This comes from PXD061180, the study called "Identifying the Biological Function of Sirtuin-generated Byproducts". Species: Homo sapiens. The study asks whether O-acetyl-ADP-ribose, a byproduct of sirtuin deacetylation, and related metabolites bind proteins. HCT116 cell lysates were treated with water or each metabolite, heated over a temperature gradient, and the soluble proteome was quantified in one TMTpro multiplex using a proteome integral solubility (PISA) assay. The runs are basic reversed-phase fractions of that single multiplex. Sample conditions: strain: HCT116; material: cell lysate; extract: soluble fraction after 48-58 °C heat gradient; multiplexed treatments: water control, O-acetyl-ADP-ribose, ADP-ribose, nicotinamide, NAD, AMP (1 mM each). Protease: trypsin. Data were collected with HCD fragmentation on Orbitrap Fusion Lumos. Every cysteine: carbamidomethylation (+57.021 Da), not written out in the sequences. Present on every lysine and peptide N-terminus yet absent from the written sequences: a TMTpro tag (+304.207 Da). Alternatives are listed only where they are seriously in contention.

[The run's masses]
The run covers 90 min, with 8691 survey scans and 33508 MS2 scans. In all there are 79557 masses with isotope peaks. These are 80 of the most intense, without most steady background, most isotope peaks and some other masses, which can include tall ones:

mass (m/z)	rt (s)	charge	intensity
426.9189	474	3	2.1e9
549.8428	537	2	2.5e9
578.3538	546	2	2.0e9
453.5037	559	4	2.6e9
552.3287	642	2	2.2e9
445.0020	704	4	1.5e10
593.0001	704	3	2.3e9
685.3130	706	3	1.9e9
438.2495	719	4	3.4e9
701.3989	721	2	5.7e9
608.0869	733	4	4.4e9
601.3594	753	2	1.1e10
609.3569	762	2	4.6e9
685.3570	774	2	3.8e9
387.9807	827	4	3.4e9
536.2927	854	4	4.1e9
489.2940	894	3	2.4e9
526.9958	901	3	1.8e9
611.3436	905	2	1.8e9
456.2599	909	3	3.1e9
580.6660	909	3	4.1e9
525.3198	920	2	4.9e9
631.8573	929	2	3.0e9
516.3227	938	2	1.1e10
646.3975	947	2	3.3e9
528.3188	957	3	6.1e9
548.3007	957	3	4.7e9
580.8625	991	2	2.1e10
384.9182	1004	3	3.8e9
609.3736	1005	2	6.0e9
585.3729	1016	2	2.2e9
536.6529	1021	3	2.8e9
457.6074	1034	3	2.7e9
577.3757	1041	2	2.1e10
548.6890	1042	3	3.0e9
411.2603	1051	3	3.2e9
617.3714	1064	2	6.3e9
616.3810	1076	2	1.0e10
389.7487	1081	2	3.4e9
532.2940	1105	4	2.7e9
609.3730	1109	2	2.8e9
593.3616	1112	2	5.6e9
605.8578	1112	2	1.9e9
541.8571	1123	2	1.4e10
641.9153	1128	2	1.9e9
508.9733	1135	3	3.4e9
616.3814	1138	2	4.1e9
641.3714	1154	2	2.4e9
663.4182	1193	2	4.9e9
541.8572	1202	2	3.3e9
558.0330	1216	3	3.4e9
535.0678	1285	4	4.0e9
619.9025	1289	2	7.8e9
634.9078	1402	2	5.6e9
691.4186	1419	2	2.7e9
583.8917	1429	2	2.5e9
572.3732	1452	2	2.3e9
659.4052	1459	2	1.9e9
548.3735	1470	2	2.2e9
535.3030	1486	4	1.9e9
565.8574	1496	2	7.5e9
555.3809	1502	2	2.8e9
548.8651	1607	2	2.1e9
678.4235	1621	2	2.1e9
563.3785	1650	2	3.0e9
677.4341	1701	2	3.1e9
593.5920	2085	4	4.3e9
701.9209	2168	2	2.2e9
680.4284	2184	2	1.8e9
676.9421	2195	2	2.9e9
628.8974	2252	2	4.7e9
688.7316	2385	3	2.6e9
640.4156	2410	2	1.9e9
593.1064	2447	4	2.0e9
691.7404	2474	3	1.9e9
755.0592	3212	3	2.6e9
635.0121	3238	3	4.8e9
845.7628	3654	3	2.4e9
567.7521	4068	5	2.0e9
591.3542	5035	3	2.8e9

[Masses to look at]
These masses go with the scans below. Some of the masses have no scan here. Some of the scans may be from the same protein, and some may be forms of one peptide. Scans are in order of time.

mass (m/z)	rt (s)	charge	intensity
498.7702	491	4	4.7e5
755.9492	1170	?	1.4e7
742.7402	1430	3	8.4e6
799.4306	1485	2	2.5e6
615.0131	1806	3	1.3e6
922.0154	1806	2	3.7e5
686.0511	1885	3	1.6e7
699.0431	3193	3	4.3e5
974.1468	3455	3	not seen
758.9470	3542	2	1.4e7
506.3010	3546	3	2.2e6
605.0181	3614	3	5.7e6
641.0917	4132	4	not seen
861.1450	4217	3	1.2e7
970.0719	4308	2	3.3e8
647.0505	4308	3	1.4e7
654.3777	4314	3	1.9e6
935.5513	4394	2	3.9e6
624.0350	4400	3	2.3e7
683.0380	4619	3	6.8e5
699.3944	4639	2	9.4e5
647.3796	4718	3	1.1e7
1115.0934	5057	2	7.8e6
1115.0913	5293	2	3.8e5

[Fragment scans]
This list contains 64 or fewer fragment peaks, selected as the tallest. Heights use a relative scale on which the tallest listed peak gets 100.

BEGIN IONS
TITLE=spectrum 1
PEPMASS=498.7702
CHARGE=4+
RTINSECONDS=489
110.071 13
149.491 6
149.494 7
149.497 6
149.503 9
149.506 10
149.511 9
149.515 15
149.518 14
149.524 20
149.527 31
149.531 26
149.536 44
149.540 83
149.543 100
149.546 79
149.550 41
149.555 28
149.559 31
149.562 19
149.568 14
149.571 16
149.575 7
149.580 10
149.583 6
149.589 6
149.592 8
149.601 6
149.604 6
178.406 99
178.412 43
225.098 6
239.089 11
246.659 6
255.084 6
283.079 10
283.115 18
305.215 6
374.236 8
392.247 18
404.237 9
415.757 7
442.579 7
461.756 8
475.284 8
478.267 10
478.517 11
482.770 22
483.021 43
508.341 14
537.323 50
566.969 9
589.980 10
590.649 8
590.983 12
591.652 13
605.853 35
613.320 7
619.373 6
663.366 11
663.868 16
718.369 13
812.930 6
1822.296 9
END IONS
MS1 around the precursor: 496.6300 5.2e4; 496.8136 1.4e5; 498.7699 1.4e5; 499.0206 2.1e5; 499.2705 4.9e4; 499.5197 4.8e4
Putative peptide: SM(ox)QDHSRPPQGK (confidence 0.80) / something else (confidence 0.20)
Matched peaks: 110.071 (imm H) | 305.215 (cleaved tag) | 392.247 (b1) | 404.237 (y8^3+) | 415.757 (y5^2+) | 442.579 (y9^3+) | 475.284 (b2-CH4SO) | 482.770 (precursor-CH4SO^4+) | 483.021 (precursor-CH4SO^4+ iso1) | 508.341 (y2) | 537.323 (y7^2+) | 605.853 (y8^2+) | 619.373 (y3-NH3) | 663.366 (y9^2+) | 663.868 (y9^2+ iso1) | 718.369 (b4-CH4SO)

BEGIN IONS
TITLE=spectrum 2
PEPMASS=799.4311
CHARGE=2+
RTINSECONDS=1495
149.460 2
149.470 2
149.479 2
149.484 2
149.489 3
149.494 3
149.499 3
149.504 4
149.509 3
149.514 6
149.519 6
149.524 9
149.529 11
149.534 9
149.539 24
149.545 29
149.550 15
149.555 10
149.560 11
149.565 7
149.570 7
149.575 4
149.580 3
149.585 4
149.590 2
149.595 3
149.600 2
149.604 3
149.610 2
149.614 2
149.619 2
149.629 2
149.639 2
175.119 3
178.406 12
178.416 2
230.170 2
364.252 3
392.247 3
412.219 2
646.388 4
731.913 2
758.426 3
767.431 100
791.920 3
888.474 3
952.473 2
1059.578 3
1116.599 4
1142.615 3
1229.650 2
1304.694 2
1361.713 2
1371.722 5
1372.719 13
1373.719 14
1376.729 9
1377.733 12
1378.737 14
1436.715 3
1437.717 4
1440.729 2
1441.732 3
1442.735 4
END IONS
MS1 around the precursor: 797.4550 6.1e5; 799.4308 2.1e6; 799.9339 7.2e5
Putative peptide: SM(ox)ANVELSSLAR (confidence 0.50) / something else (confidence 0.50)
Matched peaks: 175.119 (y1) | 364.252 (a1) | 392.247 (b1) | 646.388 (y6) | 767.431 (precursor-CH4SO^2+) | 888.474 (b6-CH4SO) | 952.473 (b6) | 1059.578 (y10) | 1142.615 (y11-CH4SO)

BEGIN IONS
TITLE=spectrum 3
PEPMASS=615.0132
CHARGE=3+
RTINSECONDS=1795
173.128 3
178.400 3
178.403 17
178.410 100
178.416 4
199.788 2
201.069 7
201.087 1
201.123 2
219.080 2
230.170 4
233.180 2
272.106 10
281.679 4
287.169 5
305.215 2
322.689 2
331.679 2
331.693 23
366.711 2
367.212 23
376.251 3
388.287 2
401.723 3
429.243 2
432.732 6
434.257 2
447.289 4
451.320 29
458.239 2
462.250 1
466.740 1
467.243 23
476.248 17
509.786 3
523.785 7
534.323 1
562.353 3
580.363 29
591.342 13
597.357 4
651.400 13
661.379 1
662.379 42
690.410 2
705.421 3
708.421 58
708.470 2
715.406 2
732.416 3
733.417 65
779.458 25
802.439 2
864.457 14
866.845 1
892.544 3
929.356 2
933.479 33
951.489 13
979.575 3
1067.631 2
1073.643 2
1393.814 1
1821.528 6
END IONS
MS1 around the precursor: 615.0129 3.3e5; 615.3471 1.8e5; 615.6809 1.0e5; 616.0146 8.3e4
Putative peptide: AASGAAMSLAGAEK (confidence 0.99)
Matched peaks: 173.128 (int SL-CO) | 201.069 (int MS-H2O) | 201.087 (int AE) | 201.123 (int SL) | 219.080 (int MS) | 281.679 (y2-H2O^2+) | 305.215 (cleaved tag) | 376.251 (b1) | 447.289 (b2) | 451.320 (y1) | 534.323 (b3) | 562.353 (y2-H2O) | 580.363 (y2) | 591.342 (b4) | 651.400 (y3) | 662.379 (b5) | 690.410 (y4-H2O) | 705.421 (a6) | 708.421 (y4) | 715.406 (b6-H2O) | 733.417 (b6) | 779.458 (y5) | 864.457 (b7) | 892.544 (y6) | 933.479 (b8-H2O) | 951.489 (b8) | 979.575 (y7)

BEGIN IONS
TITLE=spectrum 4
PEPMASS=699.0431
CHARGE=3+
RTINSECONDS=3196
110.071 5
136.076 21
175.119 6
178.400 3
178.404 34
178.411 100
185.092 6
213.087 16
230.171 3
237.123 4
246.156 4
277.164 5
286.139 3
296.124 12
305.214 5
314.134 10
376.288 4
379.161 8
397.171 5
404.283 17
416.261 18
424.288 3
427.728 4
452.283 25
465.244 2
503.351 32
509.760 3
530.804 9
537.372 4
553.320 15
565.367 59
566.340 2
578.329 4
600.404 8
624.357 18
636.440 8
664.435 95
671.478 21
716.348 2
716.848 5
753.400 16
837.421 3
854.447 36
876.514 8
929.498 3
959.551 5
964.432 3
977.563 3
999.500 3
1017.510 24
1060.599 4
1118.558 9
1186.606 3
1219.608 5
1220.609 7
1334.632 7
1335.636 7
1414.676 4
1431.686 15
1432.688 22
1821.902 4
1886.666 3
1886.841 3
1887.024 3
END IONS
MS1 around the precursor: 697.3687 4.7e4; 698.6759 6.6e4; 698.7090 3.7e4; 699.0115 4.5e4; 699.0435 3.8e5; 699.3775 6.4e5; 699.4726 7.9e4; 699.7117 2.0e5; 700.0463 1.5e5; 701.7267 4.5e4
Putative peptide: YDGLVGM(diox)FDPKGR (confidence 0.85) / something else (confidence 0.15)
Matched peaks: 136.076 (imm Y) | 175.119 (y1) | 286.139 (int DGL) | 305.214 (cleaved tag) | 664.435 (y3) | 753.400 (b4) | 876.514 (y5) | 1186.606 (y7) | 1219.608 (b8) | 1220.609 (b8 iso1) | 1334.632 (b9) | 1335.636 (b9 iso1) | 1431.686 (b10) | 1432.688 (b10 iso1)

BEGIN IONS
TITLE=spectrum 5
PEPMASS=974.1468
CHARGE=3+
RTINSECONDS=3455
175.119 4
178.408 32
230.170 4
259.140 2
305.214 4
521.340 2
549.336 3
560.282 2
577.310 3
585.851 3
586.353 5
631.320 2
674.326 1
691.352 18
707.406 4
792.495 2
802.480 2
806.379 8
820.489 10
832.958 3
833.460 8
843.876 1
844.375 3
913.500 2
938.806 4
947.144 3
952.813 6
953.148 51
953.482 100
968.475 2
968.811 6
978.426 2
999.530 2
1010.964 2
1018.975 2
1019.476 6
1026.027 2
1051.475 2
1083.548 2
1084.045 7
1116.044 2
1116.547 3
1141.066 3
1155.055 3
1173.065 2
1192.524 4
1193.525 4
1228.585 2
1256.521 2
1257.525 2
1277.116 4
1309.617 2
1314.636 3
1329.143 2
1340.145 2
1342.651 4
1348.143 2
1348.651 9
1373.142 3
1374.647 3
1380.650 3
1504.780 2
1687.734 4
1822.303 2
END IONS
Putative peptide: PFGTLPPRPPGQDTSM(ox)DDNPFGTR (confidence 0.90)
Matched peaks: 175.119 (y1) | 259.140 (y2-NH3) | 305.214 (cleaved tag) | 521.340 (a2) | 549.336 (b2) | 560.282 (y5-NH3) | 577.310 (y5) | 585.851 (b8^2+) | 674.326 (y6-NH3) | 691.352 (y6) | 707.406 (b4) | 792.495 (a5) | 802.480 (b5-H2O) | 806.379 (y7) | 820.489 (b5) | 832.958 (b13^2+) | 952.813 (precursor-CH4SO^3+) | 968.475 (precursor-NH3^3+) | 968.811 (precursor-NH3^3+ iso1) | 1192.524 (y11-CH4SO) | 1193.525 (y11-CH4SO iso1) | 1256.521 (y11) | 1257.525 (y11 iso1)

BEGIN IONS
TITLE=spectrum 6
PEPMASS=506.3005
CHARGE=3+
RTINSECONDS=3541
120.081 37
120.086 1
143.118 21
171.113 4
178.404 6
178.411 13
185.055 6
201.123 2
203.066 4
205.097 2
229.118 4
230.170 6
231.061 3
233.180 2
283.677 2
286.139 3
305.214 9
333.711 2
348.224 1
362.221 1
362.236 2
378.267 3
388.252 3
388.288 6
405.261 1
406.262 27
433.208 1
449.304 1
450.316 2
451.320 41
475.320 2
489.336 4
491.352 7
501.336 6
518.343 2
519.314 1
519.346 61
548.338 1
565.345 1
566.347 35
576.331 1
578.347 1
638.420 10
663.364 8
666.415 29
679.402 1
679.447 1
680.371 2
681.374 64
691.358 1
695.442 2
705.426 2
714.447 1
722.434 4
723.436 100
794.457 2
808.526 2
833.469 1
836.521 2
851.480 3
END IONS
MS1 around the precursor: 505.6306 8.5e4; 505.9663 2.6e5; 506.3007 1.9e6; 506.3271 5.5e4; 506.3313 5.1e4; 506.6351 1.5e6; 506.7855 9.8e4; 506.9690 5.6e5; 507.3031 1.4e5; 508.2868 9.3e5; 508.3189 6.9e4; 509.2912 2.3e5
Putative peptide: TLFGIDDK (confidence 0.99)
Matched peaks: 120.081 (imm F) | 143.118 (int GI-CO) | 171.113 (int GI) | 201.123 (int ID-CO) | 203.066 (int DD-CO) | 205.097 (int FG) | 229.118 (int ID) | 231.061 (int DD) | 283.677 (y2^2+) | 286.139 (int GID) | 305.214 (cleaved tag) | 378.267 (a1) | 406.262 (b1) | 433.208 (int FGID) | 451.320 (y1) | 491.352 (a2) | 501.336 (b2-H2O) | 519.346 (b2) | 548.338 (y2-H2O) | 566.347 (y2) | 638.420 (a3) | 663.364 (y3-H2O) | 666.415 (b3) | 681.374 (y3) | 695.442 (a4) | 705.426 (b4-H2O) | 723.436 (b4) | 794.457 (y4) | 808.526 (a5) | 833.469 (y5-H2O) | 836.521 (b5) | 851.480 (y5)

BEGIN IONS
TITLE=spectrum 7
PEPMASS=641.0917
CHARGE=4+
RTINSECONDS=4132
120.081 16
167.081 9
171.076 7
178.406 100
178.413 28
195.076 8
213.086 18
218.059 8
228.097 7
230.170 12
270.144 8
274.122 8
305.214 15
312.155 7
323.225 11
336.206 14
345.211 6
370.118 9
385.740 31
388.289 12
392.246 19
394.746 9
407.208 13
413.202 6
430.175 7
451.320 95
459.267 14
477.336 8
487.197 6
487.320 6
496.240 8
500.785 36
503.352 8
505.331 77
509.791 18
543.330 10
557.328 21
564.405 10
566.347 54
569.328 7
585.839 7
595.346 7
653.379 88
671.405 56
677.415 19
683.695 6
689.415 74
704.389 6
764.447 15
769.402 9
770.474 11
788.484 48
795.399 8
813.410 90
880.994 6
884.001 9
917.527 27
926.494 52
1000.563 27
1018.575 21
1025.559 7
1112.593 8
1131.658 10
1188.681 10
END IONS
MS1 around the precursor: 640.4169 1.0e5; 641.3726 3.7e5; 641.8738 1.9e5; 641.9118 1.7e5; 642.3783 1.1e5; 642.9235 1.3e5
Putative peptide: SLPSVETLGCTSVICSDK (confidence 0.99)
Matched peaks: 218.059 (int GC) | 274.122 (int IC) | 305.214 (cleaved tag) | 392.246 (b1) | 407.208 (y4^2+) | 413.202 (int PSVE) | 451.320 (y1) | 477.336 (a2) | 487.320 (b2-H2O) | 505.331 (b2) | 566.347 (y2) | 653.379 (y3) | 671.405 (b4-H2O) | 689.415 (b4) | 770.474 (b5-H2O) | 788.484 (b5) | 795.399 (y4-H2O) | 813.410 (y4) | 917.527 (b6) | 926.494 (y5) | 1000.563 (b7-H2O) | 1018.575 (b7) | 1025.559 (y6) | 1112.593 (y7) | 1131.658 (b8) | 1188.681 (b9)

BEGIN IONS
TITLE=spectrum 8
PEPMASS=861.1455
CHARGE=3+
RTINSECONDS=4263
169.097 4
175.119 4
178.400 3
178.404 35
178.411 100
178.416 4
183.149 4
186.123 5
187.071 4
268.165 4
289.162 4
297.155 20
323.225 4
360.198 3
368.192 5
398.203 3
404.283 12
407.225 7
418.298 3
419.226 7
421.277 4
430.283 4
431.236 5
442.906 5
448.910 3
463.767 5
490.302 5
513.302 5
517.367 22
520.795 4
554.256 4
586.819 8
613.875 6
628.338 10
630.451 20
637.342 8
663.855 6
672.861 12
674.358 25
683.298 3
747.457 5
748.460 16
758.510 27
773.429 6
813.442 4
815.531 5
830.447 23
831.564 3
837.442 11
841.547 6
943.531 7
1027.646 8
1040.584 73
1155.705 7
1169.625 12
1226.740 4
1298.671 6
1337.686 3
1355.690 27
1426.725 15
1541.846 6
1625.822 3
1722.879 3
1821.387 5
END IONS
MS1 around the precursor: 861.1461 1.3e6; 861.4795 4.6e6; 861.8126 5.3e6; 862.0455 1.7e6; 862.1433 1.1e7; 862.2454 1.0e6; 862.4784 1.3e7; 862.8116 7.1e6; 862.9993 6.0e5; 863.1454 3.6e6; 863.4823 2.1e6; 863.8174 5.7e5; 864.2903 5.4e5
Putative peptide: VLLQTPAQAGEEPLGVGSVAAGGR (confidence 0.99)
Matched peaks: 169.097 (int PA) | 175.119 (y1) | 187.071 (int GE) | 268.165 (int PLG) | 289.162 (y3) | 297.155 (int PAQ) | 360.198 (y4) | 368.192 (int PAQA) | 398.203 (int QTPA) | 404.283 (b1) | 431.236 (y5) | 517.367 (b2) | 520.795 (y12^2+) | 554.256 (int PAQAGE) | 630.451 (b3) | 674.358 (y8) | 758.510 (b4) | 773.429 (y9) | 830.447 (y10) | 841.547 (b5-H2O) | 943.531 (y11) | 1027.646 (b7) | 1040.584 (y12) | 1155.705 (b8) | 1169.625 (y13) | 1226.740 (b9) | 1298.671 (y14) | 1337.686 (y15-H2O) | 1355.690 (y15) | 1426.725 (y16) | 1541.846 (b12) | 1625.822 (y18) | 1722.879 (y19)

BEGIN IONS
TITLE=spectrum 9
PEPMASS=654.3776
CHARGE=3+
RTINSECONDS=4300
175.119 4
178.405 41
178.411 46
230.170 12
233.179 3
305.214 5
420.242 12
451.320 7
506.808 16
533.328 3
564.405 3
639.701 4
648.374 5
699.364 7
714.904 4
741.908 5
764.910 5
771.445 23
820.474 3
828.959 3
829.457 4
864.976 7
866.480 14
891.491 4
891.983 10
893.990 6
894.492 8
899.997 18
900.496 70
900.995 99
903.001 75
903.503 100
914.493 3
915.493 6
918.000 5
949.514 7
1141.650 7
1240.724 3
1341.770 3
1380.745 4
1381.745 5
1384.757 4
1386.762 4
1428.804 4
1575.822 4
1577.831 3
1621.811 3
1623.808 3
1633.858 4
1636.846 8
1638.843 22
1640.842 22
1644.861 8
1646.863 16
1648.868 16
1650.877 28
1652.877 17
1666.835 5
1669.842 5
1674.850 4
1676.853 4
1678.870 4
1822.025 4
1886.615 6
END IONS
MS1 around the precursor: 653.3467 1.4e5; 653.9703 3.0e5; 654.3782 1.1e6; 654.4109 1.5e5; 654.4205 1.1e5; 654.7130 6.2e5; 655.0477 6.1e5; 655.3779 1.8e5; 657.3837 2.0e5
Putative peptide: no peptide assigned

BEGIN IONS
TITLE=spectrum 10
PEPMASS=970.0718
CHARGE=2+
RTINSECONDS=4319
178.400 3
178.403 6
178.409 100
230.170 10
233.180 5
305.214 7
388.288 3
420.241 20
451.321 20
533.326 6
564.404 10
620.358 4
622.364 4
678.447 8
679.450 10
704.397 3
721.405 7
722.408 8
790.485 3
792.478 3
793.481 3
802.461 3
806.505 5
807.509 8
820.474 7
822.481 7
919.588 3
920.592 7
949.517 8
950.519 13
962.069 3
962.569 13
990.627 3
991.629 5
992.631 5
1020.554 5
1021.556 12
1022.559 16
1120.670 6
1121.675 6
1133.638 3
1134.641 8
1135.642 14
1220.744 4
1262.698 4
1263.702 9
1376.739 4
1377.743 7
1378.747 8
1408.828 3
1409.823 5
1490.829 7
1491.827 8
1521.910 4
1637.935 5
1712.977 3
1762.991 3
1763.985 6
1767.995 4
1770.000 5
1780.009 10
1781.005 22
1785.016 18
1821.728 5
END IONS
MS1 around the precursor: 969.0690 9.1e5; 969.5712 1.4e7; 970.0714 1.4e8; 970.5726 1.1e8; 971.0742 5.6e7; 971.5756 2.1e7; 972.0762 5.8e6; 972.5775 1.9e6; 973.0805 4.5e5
Putative peptide: DLSTVEALQNLK (confidence 0.99)
Matched peaks: 305.214 (cleaved tag) | 420.241 (b1) | 451.321 (y1) | 533.326 (b2) | 564.404 (y2) | 620.358 (b3) | 678.447 (y3) | 721.405 (b4) | 792.478 (a5) | 802.461 (b5-H2O) | 806.505 (y4) | 820.474 (b5) | 919.588 (y5) | 949.517 (b6) | 990.627 (y6) | 1020.554 (b7) | 1133.638 (b8)

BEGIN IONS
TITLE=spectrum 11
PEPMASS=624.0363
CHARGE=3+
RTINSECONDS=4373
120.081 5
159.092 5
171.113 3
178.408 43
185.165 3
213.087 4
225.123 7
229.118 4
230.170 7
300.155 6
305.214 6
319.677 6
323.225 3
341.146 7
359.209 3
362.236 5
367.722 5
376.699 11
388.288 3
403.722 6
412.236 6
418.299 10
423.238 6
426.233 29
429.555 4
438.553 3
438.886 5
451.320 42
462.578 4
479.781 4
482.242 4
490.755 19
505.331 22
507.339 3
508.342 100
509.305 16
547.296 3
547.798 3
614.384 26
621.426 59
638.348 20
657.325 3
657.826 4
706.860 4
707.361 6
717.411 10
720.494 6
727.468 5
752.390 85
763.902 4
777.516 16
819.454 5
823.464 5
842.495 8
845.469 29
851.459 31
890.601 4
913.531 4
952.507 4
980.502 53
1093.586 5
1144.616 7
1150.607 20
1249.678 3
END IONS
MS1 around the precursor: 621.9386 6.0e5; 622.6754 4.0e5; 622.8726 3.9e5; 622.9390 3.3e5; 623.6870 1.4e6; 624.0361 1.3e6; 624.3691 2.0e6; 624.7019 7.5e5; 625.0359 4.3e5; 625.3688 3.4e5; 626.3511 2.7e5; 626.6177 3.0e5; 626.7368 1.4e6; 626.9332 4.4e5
Putative peptide: GFENVELGVIGK (confidence 0.99)
Matched peaks: 120.081 (imm F) | 171.113 (int LG) | 229.118 (int VE) | 300.155 (int ELG) | 305.214 (cleaved tag) | 362.236 (b1) | 451.320 (y1) | 508.342 (y2) | 509.305 (b2) | 621.426 (y3) | 638.348 (b3) | 720.494 (y4) | 752.390 (b4) | 777.516 (y5) | 823.464 (a5) | 851.459 (b5) | 890.601 (y6) | 952.507 (a6) | 980.502 (b6) | 1093.586 (b7) | 1150.607 (b8) | 1249.678 (b9)

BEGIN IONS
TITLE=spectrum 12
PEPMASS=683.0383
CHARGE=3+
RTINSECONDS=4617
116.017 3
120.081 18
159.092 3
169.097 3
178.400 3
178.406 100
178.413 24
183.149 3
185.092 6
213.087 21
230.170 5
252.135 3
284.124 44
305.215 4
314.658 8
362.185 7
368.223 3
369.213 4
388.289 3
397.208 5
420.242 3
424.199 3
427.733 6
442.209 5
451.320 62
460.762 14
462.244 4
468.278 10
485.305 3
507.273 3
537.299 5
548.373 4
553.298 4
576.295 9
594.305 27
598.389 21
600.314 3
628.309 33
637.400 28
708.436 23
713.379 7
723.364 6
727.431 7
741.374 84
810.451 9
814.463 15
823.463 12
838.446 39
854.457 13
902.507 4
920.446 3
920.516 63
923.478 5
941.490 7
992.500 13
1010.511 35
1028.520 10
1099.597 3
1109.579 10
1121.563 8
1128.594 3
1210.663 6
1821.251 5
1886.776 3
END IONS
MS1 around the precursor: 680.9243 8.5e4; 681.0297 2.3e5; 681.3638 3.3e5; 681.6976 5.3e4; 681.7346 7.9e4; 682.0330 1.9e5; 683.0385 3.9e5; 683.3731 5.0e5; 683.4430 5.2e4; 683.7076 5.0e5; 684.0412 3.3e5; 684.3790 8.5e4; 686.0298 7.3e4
Putative peptide: DSSFLSSVPDAWK (confidence 0.99)
Matched peaks: 120.081 (imm F) | 159.092 (imm W) | 185.092 (int PD-CO) | 213.087 (int PD) | 284.124 (int PDA) | 305.215 (cleaved tag) | 420.242 (b1) | 451.320 (y1) | 460.762 (y5^2+) | 507.273 (b2) | 576.295 (b3-H2O) | 594.305 (b3) | 637.400 (y2) | 708.436 (y3) | 713.379 (a4) | 723.364 (b4-H2O) | 741.374 (b4) | 823.463 (y4) | 854.457 (b5) | 902.507 (y5-H2O) | 920.516 (y5) | 923.478 (b6-H2O) | 941.490 (b6) | 1010.511 (b7-H2O) | 1028.520 (b7) | 1109.579 (b8-H2O)

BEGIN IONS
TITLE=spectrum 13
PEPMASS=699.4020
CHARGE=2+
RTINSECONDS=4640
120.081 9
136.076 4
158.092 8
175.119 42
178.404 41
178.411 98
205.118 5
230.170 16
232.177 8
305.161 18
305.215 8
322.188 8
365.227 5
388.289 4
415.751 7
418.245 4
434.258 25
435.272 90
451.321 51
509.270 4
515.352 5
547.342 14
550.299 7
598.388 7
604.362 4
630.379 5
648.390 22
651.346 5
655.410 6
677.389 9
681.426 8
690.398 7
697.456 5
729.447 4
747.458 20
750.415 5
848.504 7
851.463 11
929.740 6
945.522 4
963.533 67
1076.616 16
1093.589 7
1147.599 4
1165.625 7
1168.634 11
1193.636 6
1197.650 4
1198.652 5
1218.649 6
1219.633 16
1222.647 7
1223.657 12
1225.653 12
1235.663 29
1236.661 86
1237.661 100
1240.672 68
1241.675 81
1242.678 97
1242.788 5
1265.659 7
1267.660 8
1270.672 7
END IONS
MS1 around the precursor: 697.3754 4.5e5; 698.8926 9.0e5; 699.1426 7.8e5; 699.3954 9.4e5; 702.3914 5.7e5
Putative peptide: ELTVTDLFR (confidence 0.99)
Matched peaks: 120.081 (imm F) | 158.092 (y1-NH3) | 175.119 (y1) | 305.161 (y2-NH3) | 305.215 (cleaved tag) | 322.188 (y2) | 418.245 (y3-NH3) | 434.258 (b1) | 435.272 (y3) | 547.342 (b2) | 550.299 (y4) | 630.379 (b3-H2O) | 648.390 (b3) | 651.346 (y5) | 690.398 (precursor-H2O^2+) | 729.447 (b4-H2O) | 747.458 (b4) | 750.415 (y6) | 848.504 (b5) | 851.463 (y7) | 945.522 (b6-H2O) | 963.533 (b6) | 1076.616 (b7)

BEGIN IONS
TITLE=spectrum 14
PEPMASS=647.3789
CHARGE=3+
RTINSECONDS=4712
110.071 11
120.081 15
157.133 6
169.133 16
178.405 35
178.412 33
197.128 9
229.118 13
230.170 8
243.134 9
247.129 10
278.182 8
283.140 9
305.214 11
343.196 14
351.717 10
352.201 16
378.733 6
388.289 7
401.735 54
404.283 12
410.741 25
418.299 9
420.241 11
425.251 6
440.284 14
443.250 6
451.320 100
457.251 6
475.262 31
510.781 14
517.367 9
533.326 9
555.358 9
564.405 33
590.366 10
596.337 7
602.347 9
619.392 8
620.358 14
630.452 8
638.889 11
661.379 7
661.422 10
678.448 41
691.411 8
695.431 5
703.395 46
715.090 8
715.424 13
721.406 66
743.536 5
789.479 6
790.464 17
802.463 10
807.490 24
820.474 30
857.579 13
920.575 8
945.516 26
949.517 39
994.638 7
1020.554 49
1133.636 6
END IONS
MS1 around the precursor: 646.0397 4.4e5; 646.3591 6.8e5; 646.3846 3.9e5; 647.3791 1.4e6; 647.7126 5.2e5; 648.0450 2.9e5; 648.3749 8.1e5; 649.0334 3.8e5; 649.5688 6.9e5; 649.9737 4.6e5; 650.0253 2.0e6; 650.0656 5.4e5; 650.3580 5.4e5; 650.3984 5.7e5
Against scan 10, the neutral mass is about 0.99 Da heavier. Recurring here: scan 10's b4, b5, b6, b7, b8, y1, y2 and y3. Moved by the same mass: scan 10's y4 to 807.490, y5 to 920.575.
Putative peptide: DLSTVEALQ(deam)NLK (confidence 0.98)
Matched peaks: 229.118 (int VE) | 243.134 (int LQ(deam)) | 305.214 (cleaved tag) | 420.241 (b1) | 451.320 (y1) | 533.326 (b2) | 564.405 (y2) | 602.347 (b3-H2O) | 620.358 (b3) | 661.422 (y3-NH3) | 678.448 (y3) | 703.395 (b4-H2O) | 721.406 (b4) | 789.479 (y4-H2O) | 790.464 (y4-NH3) | 802.463 (b5-H2O) | 807.490 (y4) | 820.474 (b5) | 920.575 (y5) | 949.517 (b6) | 1020.554 (b7) | 1133.636 (b8)

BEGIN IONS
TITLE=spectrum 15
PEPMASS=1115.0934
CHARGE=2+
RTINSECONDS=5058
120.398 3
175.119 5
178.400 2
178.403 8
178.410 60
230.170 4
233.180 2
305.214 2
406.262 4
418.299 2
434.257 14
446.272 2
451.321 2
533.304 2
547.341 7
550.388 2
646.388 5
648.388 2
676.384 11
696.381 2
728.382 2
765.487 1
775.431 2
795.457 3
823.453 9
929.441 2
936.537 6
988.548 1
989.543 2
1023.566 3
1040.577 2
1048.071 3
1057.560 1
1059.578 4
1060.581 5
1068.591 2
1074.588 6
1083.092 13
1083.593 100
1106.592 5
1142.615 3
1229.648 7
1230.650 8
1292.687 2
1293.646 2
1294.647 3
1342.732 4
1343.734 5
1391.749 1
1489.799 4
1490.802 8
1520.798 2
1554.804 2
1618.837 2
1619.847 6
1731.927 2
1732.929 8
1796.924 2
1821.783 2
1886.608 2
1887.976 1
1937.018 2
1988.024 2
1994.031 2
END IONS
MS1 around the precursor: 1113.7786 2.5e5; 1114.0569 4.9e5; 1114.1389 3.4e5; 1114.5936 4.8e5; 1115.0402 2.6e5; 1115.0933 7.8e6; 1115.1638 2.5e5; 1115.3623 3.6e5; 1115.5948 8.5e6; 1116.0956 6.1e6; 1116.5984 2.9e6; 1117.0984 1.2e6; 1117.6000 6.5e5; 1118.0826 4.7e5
Putative peptide: ELEFLSM(ox)ANVELSSLAR (confidence 0.99)
Matched peaks: 175.119 (y1) | 305.214 (cleaved tag) | 406.262 (a1) | 434.257 (b1) | 446.272 (y4) | 533.304 (y5) | 547.341 (b2) | 646.388 (y6) | 648.388 (a3) | 676.384 (b3) | 775.431 (y7) | 795.457 (a4) | 823.453 (b4) | 936.537 (b5) | 988.548 (y9) | 1023.566 (b6) | 1059.578 (y10) | 1083.092 (precursor-CH4SO^2+) | 1142.615 (y11-CH4SO) | 1229.648 (y12-CH4SO) | 1230.650 (y12-CH4SO iso1) | 1293.646 (y12) | 1294.647 (y12 iso1) | 1342.732 (y13-CH4SO) | 1343.734 (y13-CH4SO iso1) | 1489.799 (y14-CH4SO) | 1618.837 (y15-CH4SO) | 1731.927 (y16-CH4SO)

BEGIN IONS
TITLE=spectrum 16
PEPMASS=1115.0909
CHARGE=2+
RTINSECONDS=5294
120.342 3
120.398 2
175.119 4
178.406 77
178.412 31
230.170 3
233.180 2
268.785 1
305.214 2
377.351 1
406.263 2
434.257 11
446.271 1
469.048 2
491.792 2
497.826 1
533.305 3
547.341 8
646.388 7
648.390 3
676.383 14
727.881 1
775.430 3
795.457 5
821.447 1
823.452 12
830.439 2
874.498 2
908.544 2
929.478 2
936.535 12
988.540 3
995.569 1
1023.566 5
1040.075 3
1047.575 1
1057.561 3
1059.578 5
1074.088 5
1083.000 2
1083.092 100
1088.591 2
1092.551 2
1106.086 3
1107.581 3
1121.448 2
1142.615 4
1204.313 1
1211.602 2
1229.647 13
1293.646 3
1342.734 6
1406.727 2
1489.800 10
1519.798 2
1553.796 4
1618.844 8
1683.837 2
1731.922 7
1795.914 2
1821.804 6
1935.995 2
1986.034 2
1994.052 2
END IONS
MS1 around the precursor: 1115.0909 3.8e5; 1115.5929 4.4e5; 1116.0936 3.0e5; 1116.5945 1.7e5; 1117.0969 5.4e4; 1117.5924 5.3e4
The same precursor as scan 15, but 4 min later. Recurring here: scan 15's y1, y4, y5, y6, y7, y9, y10 and y12.
Putative peptide: ELEFLSM(ox)ANVELSSLAR (confidence 0.99)
Matched peaks: 175.119 (y1) | 305.214 (cleaved tag) | 406.263 (a1) | 434.257 (b1) | 446.271 (y4) | 533.305 (y5) | 547.341 (b2) | 646.388 (y6) | 648.390 (a3) | 676.383 (b3) | 775.430 (y7) | 795.457 (a4) | 823.452 (b4) | 874.498 (y8) | 908.544 (a5) | 936.535 (b5) | 988.540 (y9) | 995.569 (a6) | 1023.566 (b6) | 1059.578 (y10) | 1083.092 (precursor-CH4SO^2+) | 1106.086 (precursor-H2O^2+) | 1142.615 (y11-CH4SO) | 1229.647 (y12-CH4SO) | 1293.646 (y12) | 1342.734 (y13-CH4SO) | 1406.727 (y13) | 1489.800 (y14-CH4SO) | 1519.798 (b11-CH4SO) | 1553.796 (y14) | 1618.844 (y15-CH4SO) | 1731.922 (y16-CH4SO) | 1795.914 (y16)

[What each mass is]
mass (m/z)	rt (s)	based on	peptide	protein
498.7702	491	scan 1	SM(ox)QDHSRPPQGK (uncertain)	GEMIN5, if the peptide is right
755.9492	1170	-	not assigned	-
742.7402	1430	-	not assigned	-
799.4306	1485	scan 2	SM(ox)ANVELSSLAR (uncertain)	ANP32E, if the peptide is right
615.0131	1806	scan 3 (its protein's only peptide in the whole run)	AASGAAMSLAGAEK	SLC3A2 (rests on one peptide)
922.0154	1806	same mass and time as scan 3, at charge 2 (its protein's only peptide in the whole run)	AASGAAMSLAGAEK	SLC3A2 (rests on one peptide)
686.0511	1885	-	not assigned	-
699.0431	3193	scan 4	YDGLVGM(diox)FDPKGR	HARS1
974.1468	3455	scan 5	PFGTLPPRPPGQDTSM(ox)DDNPFGTR	PPFIBP1
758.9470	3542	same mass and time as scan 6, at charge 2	TLFGIDDK	HARS1
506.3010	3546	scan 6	TLFGIDDK	HARS1
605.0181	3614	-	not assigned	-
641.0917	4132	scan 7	SLPSVETLGCTSVICSDK	ATP2A2 (or a close relative)
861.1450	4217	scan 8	VLLQTPAQAGEEPLGVGSVAAGGR	HARS1
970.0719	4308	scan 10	DLSTVEALQNLK	ANP32E
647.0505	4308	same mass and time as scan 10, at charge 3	DLSTVEALQNLK	ANP32E
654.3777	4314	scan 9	not assigned	-
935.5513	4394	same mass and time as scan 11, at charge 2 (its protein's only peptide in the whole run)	GFENVELGVIGK	FAM177A1 (rests on one peptide)
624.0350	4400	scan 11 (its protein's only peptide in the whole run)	GFENVELGVIGK	FAM177A1 (rests on one peptide)
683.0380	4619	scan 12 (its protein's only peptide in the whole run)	DSSFLSSVPDAWK	TEP1 (rests on one peptide)
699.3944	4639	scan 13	ELTVTDLFR	LPCAT1
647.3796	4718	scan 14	DLSTVEALQ(deam)NLK	ANP32E
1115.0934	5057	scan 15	ELEFLSM(ox)ANVELSSLAR	ANP32E
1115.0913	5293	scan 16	ELEFLSM(ox)ANVELSSLAR	ANP32E

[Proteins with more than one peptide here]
- Scans 4, 6 and 8: 3 peptides of Histidine--tRNA ligase, cytoplasmic (HARS1, P12081). These scans cover residues 310-317 and 339-375 of its 509 residues.
- Scans 10, 14, 15 and 16: 2 peptides of Acidic leucine-rich nuclear phosphoprotein 32 family member E (ANP32E, Q9BTT0). These scans cover residues 43-59 and 102-113 of its 268 residues. Scan 2 may belong here too.